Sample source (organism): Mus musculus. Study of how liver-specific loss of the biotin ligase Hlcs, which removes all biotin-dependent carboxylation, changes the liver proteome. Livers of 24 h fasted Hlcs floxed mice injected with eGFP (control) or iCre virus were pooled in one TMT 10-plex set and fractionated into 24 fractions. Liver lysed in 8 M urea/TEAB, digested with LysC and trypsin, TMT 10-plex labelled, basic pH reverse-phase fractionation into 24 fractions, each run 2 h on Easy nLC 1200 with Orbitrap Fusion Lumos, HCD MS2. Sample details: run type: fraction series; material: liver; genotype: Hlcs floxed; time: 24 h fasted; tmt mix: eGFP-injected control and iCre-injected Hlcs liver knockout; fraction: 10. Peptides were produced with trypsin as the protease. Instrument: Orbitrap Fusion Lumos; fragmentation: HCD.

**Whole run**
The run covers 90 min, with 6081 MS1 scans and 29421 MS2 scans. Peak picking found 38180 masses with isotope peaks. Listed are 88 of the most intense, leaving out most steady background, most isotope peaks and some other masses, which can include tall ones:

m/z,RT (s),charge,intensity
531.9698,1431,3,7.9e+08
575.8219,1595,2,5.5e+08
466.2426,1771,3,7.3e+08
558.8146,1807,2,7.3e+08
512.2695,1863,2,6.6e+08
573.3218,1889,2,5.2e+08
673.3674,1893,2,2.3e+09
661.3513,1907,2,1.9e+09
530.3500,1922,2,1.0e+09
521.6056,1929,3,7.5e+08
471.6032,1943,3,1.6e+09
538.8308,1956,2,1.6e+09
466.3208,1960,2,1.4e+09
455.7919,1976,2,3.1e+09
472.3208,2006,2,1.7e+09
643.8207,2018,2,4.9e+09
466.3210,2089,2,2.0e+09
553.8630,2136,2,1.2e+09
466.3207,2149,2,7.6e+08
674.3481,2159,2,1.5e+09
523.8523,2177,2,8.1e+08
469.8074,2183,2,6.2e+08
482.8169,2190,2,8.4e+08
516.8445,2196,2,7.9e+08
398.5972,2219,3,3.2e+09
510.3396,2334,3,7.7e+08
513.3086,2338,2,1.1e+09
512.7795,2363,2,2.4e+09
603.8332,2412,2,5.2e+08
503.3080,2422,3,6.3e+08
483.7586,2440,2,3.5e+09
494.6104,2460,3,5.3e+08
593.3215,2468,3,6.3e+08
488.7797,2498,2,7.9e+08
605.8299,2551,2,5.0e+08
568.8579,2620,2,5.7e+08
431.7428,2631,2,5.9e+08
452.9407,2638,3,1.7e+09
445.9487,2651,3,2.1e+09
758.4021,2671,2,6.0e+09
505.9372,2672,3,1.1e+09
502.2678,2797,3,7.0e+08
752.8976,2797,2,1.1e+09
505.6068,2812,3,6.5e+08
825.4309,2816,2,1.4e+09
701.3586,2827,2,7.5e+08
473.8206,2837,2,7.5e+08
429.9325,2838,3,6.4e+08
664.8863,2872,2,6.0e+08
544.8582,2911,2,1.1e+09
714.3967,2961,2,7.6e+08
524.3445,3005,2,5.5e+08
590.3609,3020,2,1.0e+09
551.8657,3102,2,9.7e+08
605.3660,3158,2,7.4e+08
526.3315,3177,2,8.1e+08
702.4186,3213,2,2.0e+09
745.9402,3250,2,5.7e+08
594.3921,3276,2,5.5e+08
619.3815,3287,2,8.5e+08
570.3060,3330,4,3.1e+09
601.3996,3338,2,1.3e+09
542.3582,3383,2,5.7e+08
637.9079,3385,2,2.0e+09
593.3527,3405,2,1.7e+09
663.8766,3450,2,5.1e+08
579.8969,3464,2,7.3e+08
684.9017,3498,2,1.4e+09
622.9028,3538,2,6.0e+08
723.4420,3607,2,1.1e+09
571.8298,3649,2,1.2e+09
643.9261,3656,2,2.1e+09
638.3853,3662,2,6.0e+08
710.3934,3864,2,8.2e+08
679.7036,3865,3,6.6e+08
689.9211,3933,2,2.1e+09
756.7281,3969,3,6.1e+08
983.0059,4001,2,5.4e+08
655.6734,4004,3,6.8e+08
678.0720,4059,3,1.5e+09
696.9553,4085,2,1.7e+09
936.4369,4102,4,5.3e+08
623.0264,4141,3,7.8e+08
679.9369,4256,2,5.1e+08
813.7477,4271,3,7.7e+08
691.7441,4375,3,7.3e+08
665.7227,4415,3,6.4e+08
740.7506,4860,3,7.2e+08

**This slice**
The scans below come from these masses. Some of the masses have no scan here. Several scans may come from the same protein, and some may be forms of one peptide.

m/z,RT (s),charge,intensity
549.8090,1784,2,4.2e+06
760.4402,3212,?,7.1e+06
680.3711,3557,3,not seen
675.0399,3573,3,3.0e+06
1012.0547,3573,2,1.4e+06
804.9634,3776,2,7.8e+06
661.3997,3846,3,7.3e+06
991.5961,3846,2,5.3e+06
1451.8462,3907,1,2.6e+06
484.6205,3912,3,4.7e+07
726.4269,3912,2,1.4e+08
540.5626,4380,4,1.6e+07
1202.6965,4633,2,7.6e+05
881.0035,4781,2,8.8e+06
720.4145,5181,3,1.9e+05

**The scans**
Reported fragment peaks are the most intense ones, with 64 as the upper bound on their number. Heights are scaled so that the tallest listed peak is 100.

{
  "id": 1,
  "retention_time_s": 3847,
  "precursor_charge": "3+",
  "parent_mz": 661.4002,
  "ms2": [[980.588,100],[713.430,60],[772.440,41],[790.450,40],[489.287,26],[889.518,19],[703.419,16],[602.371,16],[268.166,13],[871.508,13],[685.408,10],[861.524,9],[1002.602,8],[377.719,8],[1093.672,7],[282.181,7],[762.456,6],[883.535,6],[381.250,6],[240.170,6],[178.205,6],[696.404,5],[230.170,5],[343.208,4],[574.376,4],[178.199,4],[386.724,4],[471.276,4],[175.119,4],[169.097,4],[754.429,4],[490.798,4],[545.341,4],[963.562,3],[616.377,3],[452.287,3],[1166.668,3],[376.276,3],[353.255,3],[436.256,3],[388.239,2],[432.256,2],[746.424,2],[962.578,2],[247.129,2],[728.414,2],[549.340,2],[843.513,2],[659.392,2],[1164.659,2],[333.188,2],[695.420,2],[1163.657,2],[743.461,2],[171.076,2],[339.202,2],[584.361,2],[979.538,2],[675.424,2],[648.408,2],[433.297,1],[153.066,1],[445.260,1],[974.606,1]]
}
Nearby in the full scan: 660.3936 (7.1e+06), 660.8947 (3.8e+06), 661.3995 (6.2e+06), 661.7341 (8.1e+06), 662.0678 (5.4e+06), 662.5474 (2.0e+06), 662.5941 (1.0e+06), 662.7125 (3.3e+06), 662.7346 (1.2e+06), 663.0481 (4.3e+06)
Shortlist:
* [TMT6plex]-GTTITSVLPK[Acetyl]PALVASR, 0.90
Protein: Carbamoyl-phosphate synthase [ammonia], mitochondrial (Cps1, Q8C196)
Annotation: y9 (980.588), y7 (713.430), b6-18 (772.440), b6 (790.450), b3 (489.287), b7 (889.518), b5 (703.419), b4 (602.371), internal-PK[Acetyl] (268.166), b7-18 (871.508), b5-18 (685.408), a7 (861.524), b8 (1002.602), y10 (1093.672), internal-PAL (282.181), a6 (762.456), y8 (883.535), internal-LPK[Acetyl] (381.250), internal-PK[Acetyl]-28 (240.170), y7-17 (696.404), intact tag (230.170), a4 (574.376), b3-18 (471.276), y1 (175.119), internal-PA (169.097), y9^2 (490.798), y5 (545.341), y9-17 (963.562), y6 (616.377), internal-K[Acetyl]PAL (452.287), internal-PK[Acetyl]PA (436.256), b2 (388.239), y4 (432.256), y9-18 (962.578), internal-PK[Acetyl]PAL (549.340), y3 (333.188), y7-18 (695.420), internal-K[Acetyl]PA (339.202), b4-18 (584.361), a5 (675.424), internal-PK[Acetyl]PALV (648.408), a8 (974.606)

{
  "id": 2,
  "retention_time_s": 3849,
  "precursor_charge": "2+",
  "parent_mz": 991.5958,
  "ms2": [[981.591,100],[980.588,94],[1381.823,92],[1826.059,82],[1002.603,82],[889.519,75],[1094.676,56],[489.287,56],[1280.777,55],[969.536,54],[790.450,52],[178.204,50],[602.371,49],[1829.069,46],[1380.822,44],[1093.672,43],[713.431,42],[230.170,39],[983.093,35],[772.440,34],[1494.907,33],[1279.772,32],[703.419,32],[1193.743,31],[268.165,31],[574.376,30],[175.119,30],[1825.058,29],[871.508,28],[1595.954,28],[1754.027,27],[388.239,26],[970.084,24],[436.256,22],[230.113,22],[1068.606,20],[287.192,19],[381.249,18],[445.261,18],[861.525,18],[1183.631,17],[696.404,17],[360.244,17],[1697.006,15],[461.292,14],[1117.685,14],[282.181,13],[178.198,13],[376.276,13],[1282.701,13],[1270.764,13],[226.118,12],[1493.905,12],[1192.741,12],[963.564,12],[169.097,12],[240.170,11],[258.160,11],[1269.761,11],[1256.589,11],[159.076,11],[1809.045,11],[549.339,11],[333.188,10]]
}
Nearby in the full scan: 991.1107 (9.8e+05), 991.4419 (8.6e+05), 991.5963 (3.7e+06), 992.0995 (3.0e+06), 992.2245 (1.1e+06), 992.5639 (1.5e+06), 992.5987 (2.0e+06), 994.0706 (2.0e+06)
The same neutral mass as scan 1, in a different charge state and at about the same time. Shared peaks include scan 1's b6, b7, b8, y1, y3, y7, y9 and y10.
Shortlist:
* [TMT6plex]-GTTITSVLPK[Acetyl]PALVASR, 0.90
Protein: Carbamoyl-phosphate synthase [ammonia], mitochondrial (Cps1, Q8C196)
Annotation: y9+i (981.591), y9 (980.588), b8 (1002.603), b7 (889.519), y10+i (1094.676), b3 (489.287), b6 (790.450), b4 (602.371), y13 (1380.822), y10 (1093.672), y7 (713.431), intact tag (230.170), b6-18 (772.440), y12 (1279.772), b5 (703.419), internal-PK[Acetyl] (268.165), a4 (574.376), y1 (175.119), b7-18 (871.508), b2 (388.239), internal-PK[Acetyl]PA (436.256), b1 (287.192), internal-LPK[Acetyl] (381.249), a7 (861.525), y7-17 (696.404), a2 (360.244), a3 (461.292), internal-PAL (282.181), b10+i (1270.764), y14 (1493.905), y11 (1192.741), y9-17 (963.564), internal-PA (169.097), internal-PK[Acetyl]-28 (240.170), b10 (1269.761), internal-AS (159.076), internal-PK[Acetyl]PAL (549.339), y3 (333.188)

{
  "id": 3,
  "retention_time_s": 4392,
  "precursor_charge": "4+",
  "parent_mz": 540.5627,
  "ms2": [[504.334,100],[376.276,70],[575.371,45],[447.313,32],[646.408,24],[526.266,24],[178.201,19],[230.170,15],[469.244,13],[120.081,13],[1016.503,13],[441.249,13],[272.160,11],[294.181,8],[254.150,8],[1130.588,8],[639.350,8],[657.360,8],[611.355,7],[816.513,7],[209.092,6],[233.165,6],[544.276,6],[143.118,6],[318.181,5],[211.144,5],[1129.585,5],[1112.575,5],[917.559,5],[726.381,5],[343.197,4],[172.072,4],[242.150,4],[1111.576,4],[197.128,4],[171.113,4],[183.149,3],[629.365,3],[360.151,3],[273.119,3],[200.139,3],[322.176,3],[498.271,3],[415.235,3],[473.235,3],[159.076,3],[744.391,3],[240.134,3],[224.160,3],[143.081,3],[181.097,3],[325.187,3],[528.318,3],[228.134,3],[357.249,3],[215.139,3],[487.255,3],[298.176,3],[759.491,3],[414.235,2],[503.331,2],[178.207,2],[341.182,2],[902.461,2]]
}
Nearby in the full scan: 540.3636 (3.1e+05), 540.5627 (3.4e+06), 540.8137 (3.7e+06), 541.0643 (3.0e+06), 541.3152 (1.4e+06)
Shortlist:
* EPLFGISTGNIITGLAAGAK[TMT6plex], 0.99
Protein: Carbamoyl-phosphate synthase [ammonia], mitochondrial (Cps1, Q8C196)
Annotation: y3 (504.334), y1 (376.276), y4 (575.371), y2 (447.313), y5 (646.408), b5-18 (526.266), intact tag (230.170), b4-18 (469.244), immonium F (120.081), b10 (1016.503), internal-ITG (272.160), internal-ITG-18 (254.150), b6-18 (639.350), b6 (657.360), y7 (816.513), b2-18 (209.092), b5 (544.276), internal-GI-28 (143.118), internal-LFG (318.181), internal-PL (211.144), b11 (1129.585), b11-18+i (1112.575), y8 (917.559), b7-18 (726.381), internal-TGLA (343.197), internal-GN (172.072), internal-GLA (242.150), b11-18 (1111.576), internal-IT-18 (197.128), internal-GI (171.113), internal-PL-28 (183.149), a6 (629.365), internal-STGN (360.151), internal-TGN (273.119), internal-NI-28 (200.139), b3-18 (322.176), internal-PLFG (415.235), internal-TG (159.076), b7 (744.391), y2^2 (224.160), internal-AA (143.081), internal-PLFGI (528.318), internal-NI (228.134), internal-IT (215.139), b4 (487.255), y6 (759.491), b9 (902.461)

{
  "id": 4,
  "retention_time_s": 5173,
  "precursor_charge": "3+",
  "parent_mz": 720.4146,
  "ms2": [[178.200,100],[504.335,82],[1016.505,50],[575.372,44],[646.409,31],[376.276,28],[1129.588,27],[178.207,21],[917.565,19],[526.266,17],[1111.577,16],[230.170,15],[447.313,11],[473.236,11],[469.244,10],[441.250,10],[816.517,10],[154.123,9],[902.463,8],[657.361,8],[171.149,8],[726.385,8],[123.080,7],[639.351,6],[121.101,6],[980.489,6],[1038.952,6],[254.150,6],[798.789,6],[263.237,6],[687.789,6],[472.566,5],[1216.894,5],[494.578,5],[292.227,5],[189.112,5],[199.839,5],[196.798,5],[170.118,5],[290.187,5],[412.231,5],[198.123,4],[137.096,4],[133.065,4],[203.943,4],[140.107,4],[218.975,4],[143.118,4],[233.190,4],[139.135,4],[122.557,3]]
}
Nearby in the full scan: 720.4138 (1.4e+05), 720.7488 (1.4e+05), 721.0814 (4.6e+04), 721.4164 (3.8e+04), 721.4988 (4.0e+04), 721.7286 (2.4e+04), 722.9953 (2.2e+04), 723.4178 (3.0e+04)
Same neutral mass as scan 3, in a different charge state, but 13 min later. Recurring here: that scan's b11, y1, y2, y3, y4, y5, y7 and y8.
Shortlist:
* EPLFGISTGNIITGLAAGAK[TMT6plex], 0.99
Protein: Carbamoyl-phosphate synthase [ammonia], mitochondrial (Cps1, Q8C196)
Annotation: y3 (504.335), b10 (1016.505), y4 (575.372), y5 (646.409), y1 (376.276), b11 (1129.588), y8 (917.565), b5-18 (526.266), b11-18 (1111.577), intact tag (230.170), y2 (447.313), b4-18 (469.244), y7 (816.517), b9 (902.463), b6 (657.361), b7-18 (726.385), b6-18 (639.351)

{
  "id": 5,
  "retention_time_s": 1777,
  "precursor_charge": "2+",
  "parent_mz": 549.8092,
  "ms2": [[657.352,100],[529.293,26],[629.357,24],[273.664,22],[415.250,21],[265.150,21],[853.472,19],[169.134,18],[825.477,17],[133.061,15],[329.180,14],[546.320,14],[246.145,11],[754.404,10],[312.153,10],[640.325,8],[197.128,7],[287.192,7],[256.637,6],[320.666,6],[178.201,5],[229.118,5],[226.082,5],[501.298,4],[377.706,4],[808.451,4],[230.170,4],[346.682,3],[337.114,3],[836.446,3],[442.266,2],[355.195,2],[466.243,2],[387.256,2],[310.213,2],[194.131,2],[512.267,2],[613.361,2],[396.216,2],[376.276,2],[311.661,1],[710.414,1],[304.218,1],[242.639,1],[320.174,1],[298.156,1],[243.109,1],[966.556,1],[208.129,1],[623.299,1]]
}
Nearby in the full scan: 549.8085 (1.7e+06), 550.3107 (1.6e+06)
Shortlist:
* [TMT6plex]-GQNQPVLN, 0.99
Protein: Carbamoyl-phosphate synthase [ammonia], mitochondrial (Cps1, Q8C196)
Annotation: b4 (657.352), b3 (529.293), a4 (629.357), b2 (415.250), b6 (853.472), internal-PV-28 (169.134), a6 (825.477), y1 (133.061), y2 (246.145), b5 (754.404), b4-17 (640.325), internal-PV (197.128), b1 (287.192), y2-17 (229.118), a3 (501.298), intact tag (230.170), b6-17 (836.446), y4 (442.266), a2 (387.256), internal-PVL (310.213), b3-17 (512.267), internal-QN (243.109), b7 (966.556)

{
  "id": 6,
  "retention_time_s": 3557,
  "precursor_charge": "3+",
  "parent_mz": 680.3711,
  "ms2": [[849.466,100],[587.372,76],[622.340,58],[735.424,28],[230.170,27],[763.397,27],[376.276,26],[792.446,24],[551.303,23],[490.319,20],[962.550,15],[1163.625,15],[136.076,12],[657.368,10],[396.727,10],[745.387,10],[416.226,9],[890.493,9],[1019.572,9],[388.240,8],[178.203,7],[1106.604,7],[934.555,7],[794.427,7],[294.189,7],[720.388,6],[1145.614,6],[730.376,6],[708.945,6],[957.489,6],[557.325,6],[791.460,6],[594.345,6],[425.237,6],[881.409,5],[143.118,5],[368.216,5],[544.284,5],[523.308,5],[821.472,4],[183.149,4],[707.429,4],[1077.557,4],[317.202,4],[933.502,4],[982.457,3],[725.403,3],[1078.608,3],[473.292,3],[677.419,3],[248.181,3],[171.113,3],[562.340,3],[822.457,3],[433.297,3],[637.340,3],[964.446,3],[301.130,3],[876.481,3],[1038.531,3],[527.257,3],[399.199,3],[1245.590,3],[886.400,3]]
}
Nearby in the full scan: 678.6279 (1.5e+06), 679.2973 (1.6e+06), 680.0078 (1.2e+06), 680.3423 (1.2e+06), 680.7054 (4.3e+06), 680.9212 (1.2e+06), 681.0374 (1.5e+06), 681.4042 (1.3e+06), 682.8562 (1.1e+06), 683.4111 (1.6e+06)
Shortlist:
* [TMT6plex]-SAYALGGLGSGIC[Carbamidomethyl]P[Oxidation]NK[TMT6plex], 0.40
* other, 0.60
Protein: Carbamoyl-phosphate synthase [ammonia], mitochondrial (Cps1, Q8C196), if the peptide is right
Annotation: b7 (849.466), b4 (622.340), b5 (735.424), intact tag (230.170), y4 (763.397), y1 (376.276), b6 (792.446), b3 (551.303), y2 (490.319), b8 (962.550), b11 (1163.625), immonium Y (136.076), y4-18 (745.387), b9 (1019.572), b2 (388.240), b10 (1106.604), a8 (934.555), b11-18 (1145.614), a4 (594.345), internal-LG-28 (143.118), a3 (523.308), a7 (821.472), a5 (707.429), y8 (1077.557), b1 (317.202), y6 (933.502), a10 (1078.608), y2-17 (473.292), internal-LG (171.113), y5 (876.481)

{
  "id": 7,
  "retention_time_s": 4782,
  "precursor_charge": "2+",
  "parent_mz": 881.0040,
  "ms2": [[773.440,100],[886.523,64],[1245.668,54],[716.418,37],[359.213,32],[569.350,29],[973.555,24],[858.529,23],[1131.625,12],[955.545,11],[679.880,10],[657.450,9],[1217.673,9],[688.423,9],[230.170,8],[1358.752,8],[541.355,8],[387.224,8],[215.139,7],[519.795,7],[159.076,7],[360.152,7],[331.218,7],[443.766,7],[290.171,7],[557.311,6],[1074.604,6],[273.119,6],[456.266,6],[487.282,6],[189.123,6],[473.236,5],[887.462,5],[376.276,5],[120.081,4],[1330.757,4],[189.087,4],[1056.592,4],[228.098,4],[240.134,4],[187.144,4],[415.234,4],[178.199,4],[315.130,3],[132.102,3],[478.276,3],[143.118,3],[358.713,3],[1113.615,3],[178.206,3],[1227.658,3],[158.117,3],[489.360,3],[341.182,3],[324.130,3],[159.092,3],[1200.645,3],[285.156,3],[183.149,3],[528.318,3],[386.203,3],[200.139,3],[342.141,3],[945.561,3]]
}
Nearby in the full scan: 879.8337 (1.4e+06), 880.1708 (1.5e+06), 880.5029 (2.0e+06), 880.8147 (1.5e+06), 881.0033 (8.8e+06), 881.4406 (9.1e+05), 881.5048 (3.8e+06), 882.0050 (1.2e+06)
Shortlist:
* [TMT6plex]-EPLFGISTGNIITGL, 0.99
Protein: Carbamoyl-phosphate synthase [ammonia], mitochondrial (Cps1, Q8C196)
Annotation: b5 (773.440), b6 (886.523), b10 (1245.668), b4 (716.418), b1 (359.213), b3 (569.350), b7 (973.555), a6 (858.529), b9 (1131.625), b7-18 (955.545), a10 (1217.673), a4 (688.423), intact tag (230.170), b11 (1358.752), a3 (541.355), internal-IT (215.139), internal-TG (159.076), internal-STGN (360.152), a1 (331.218), y3 (290.171), b8 (1074.604), internal-TGN (273.119), b2 (456.266), y2 (189.123), immonium F (120.081), a11 (1330.757), internal-ST (189.087), b8-18 (1056.592), internal-IT-28 (187.144), internal-PLFG (415.234), y1 (132.102), b9-18 (1113.615), b10-18 (1227.658), internal-GNI (285.156), internal-PLFGI (528.318), internal-TGNI (386.203), a7 (945.561)

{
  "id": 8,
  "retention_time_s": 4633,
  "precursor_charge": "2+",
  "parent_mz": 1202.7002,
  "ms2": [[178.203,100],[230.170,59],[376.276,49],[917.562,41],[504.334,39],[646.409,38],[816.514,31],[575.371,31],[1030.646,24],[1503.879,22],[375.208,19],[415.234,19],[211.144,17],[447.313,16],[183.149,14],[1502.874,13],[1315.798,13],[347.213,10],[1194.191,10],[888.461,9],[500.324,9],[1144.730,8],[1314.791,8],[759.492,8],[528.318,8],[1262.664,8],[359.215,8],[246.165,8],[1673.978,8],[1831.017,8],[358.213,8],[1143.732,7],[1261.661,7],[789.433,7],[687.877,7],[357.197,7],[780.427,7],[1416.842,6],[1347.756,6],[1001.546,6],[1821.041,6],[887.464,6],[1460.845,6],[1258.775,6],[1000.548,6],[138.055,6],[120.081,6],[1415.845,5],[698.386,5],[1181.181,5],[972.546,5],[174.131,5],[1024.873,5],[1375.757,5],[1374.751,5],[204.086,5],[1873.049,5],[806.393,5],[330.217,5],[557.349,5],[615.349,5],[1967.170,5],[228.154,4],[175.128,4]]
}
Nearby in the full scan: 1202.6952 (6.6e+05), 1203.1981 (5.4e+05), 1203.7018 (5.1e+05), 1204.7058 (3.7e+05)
Against scan 4, this peptide measures about 245.16 Da heavier. The peaks in common include scan 4's y1, y2, y3, y4, y5, y7 and y8. Shifted by that mass: scan 4's b10 to 1261.661, b11 to 1374.751.
Shortlist:
* [TMT6plex]-EP[Oxidation]LFGISTGNIITGLAAGAK[TMT6plex], 0.55
* other, 0.45
Protein: Carbamoyl-phosphate synthase [ammonia], mitochondrial (Cps1, Q8C196), if the peptide is right
Annotation: intact tag (230.170), y1 (376.276), y8 (917.562), y3 (504.334), y5 (646.409), y7 (816.514), y4 (575.371), y9 (1030.646), y14+i (1503.879), y2 (447.313), y14 (1502.874), y12+i (1315.798), prec-17^2 (1194.191), y10+i (1144.730), y12 (1314.791), y6 (759.492), b10+i (1262.664), b1 (359.215), y10 (1143.732), b10 (1261.661), b5 (789.433), y13+i (1416.842), immonium F (120.081), y13 (1415.845), b11+i (1375.757), b11 (1374.751), a3 (557.349)

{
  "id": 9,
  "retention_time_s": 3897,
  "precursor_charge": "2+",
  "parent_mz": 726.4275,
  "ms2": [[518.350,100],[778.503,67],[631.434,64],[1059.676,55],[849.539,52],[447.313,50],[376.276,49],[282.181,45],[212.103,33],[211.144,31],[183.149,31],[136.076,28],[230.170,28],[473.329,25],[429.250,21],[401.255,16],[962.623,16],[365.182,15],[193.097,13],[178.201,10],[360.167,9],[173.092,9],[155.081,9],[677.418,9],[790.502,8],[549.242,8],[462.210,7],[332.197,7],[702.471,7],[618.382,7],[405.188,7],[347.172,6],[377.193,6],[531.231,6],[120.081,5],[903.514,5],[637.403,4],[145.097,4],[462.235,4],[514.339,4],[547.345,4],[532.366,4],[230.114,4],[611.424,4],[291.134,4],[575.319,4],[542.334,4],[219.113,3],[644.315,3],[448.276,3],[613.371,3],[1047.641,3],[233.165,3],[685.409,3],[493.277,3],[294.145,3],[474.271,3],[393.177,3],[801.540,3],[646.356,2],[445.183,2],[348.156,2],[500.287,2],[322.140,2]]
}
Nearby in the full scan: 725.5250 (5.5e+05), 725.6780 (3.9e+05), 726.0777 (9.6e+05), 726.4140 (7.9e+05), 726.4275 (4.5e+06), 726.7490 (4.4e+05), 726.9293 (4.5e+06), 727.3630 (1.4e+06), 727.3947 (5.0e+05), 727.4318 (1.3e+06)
Shortlist:
* ATGYPLAFIAAK[TMT6plex], 0.99
Protein: Carbamoyl-phosphate synthase [ammonia], mitochondrial (Cps1, Q8C196)
Annotation: y3 (518.350), y5 (778.503), y4 (631.434), y8 (1059.676), y6 (849.539), y2 (447.313), y1 (376.276), internal-PLA (282.181), b3-18 (212.103), internal-PL (211.144), internal-PL-28 (183.149), immonium Y (136.076), intact tag (230.170), internal-PLAF (429.250), y7 (962.623), a4 (365.182), b2 (173.092), b2-18 (155.081), internal-LAF (332.197), immonium F (120.081), a2 (145.097), b3 (230.114), internal-PLAFI (542.334), internal-AF (219.113), internal-PLAFIA (613.371), b4 (393.177), internal-TGY (322.140)

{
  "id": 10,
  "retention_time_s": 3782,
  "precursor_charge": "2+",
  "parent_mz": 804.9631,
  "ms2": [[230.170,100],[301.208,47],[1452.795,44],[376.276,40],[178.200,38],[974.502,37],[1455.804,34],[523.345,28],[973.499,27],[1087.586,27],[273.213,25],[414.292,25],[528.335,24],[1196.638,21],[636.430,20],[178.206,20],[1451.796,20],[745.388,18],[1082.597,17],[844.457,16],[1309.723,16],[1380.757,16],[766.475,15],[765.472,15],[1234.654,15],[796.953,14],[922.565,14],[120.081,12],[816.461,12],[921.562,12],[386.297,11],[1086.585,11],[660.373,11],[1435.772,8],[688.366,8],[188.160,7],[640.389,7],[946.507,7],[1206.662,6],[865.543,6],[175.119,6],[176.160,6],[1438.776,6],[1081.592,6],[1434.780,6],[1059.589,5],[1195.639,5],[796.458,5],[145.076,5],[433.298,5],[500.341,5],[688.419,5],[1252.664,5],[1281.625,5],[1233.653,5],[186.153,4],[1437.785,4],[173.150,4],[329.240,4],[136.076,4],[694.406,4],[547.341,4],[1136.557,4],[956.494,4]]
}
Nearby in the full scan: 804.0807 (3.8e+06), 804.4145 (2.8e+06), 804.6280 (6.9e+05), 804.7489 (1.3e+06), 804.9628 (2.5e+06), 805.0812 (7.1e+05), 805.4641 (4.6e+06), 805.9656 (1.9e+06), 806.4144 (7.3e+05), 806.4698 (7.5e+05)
Shortlist:
* [TMT6plex]-ALNC[Carbamidomethyl]GVELFK[TMT6plex], 0.99
Protein: Carbamoyl-phosphate synthase [ammonia], mitochondrial (Cps1, Q8C196)
Annotation: intact tag (230.170), b1 (301.208), y1 (376.276), y2 (523.345), b7 (973.499), a1 (273.213), b2 (414.292), b3 (528.335), y3 (636.430), b5 (745.388), b6 (844.457), y4+i (766.475), y4 (765.472), immonium F (120.081), a6 (816.461), y6 (921.562), a2 (386.297), b8 (1086.585), a4 (660.373), b4 (688.366), y7 (1081.592), y8 (1195.639), prec-17^2 (796.458), a3 (500.341), b9 (1233.653)

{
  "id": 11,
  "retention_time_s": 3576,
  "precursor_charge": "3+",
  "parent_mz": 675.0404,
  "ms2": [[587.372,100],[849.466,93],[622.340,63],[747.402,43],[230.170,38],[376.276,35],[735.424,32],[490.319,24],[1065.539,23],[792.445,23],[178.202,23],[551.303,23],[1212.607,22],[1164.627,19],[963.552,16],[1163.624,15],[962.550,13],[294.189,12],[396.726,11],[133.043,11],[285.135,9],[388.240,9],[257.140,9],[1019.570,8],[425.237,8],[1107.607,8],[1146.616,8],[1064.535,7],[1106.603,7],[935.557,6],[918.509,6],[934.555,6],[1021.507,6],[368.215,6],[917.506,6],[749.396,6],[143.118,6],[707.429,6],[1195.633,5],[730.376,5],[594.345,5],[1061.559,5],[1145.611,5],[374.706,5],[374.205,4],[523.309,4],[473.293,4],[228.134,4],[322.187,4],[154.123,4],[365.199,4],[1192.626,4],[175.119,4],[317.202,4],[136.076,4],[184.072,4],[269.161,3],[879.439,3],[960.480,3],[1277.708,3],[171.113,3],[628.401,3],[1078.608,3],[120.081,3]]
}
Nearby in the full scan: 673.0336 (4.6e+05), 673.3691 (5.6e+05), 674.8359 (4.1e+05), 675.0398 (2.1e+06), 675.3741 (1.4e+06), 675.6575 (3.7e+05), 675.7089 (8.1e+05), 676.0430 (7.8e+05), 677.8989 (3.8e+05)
Shortlist:
* [TMT6plex]-SAYALGGLGSGIC[Carbamidomethyl]PNK[TMT6plex], 0.99
Protein: Carbamoyl-phosphate synthase [ammonia], mitochondrial (Cps1, Q8C196)
Annotation: y3 (587.372), b7 (849.466), b4 (622.340), y4 (747.402), intact tag (230.170), y1 (376.276), b5 (735.424), y2 (490.319), b6 (792.445), b3 (551.303), b11+i (1164.627), b8+i (963.552), b11 (1163.624), b8 (962.550), y3^2 (294.189), immonium C(cam) (133.043), b2 (388.240), b9 (1019.570), b10+i (1107.607), b10 (1106.603), a8+i (935.557), y6+i (918.509), a8 (934.555), y6 (917.506), internal-LG-28 (143.118), a5 (707.429), y4-17 (730.376), a4 (594.345), y8 (1061.559), b11-18 (1145.611), y4^2 (374.205), a3 (523.309), y2-17 (473.293), internal-LGG (228.134), b1 (317.202), immonium Y (136.076), internal-LG (171.113), a10 (1078.608)

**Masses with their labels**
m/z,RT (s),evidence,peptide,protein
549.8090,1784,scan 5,[TMT6plex]-GQNQPVLN,Cps1
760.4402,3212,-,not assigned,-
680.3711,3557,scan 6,[TMT6plex]-SAYALGGLGSGIC[Carbamidomethyl]P[Oxidation]NK[TMT6plex] (only a guess),"Cps1, if the peptide is right"
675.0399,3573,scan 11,[TMT6plex]-SAYALGGLGSGIC[Carbamidomethyl]PNK[TMT6plex],Cps1
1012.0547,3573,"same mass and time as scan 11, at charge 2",[TMT6plex]-SAYALGGLGSGIC[Carbamidomethyl]PNK[TMT6plex],Cps1
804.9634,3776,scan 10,[TMT6plex]-ALNC[Carbamidomethyl]GVELFK[TMT6plex],Cps1
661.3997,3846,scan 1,[TMT6plex]-GTTITSVLPK[Acetyl]PALVASR,Cps1
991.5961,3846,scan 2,[TMT6plex]-GTTITSVLPK[Acetyl]PALVASR,Cps1
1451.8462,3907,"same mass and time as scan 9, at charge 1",ATGYPLAFIAAK[TMT6plex],Cps1
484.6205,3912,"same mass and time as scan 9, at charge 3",ATGYPLAFIAAK[TMT6plex],Cps1
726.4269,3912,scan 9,ATGYPLAFIAAK[TMT6plex],Cps1
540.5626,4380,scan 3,EPLFGISTGNIITGLAAGAK[TMT6plex],Cps1
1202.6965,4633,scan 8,[TMT6plex]-EP[Oxidation]LFGISTGNIITGLAAGAK[TMT6plex] (uncertain),"Cps1, if the peptide is right"
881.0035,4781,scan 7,[TMT6plex]-EPLFGISTGNIITGL,Cps1
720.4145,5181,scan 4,EPLFGISTGNIITGLAAGAK[TMT6plex],Cps1

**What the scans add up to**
- Scans 1, 2, 3, 4, 5, 7, 9, 10 and 11: 7 peptides of Carbamoyl-phosphate synthase [ammonia], mitochondrial (Cps1, Q8C196). These scans cover residues 288-307, 317-324, 403-419, 513-522, 588-603 and 729-740 of its 1500 residues. Scans 6 and 8 may belong here too.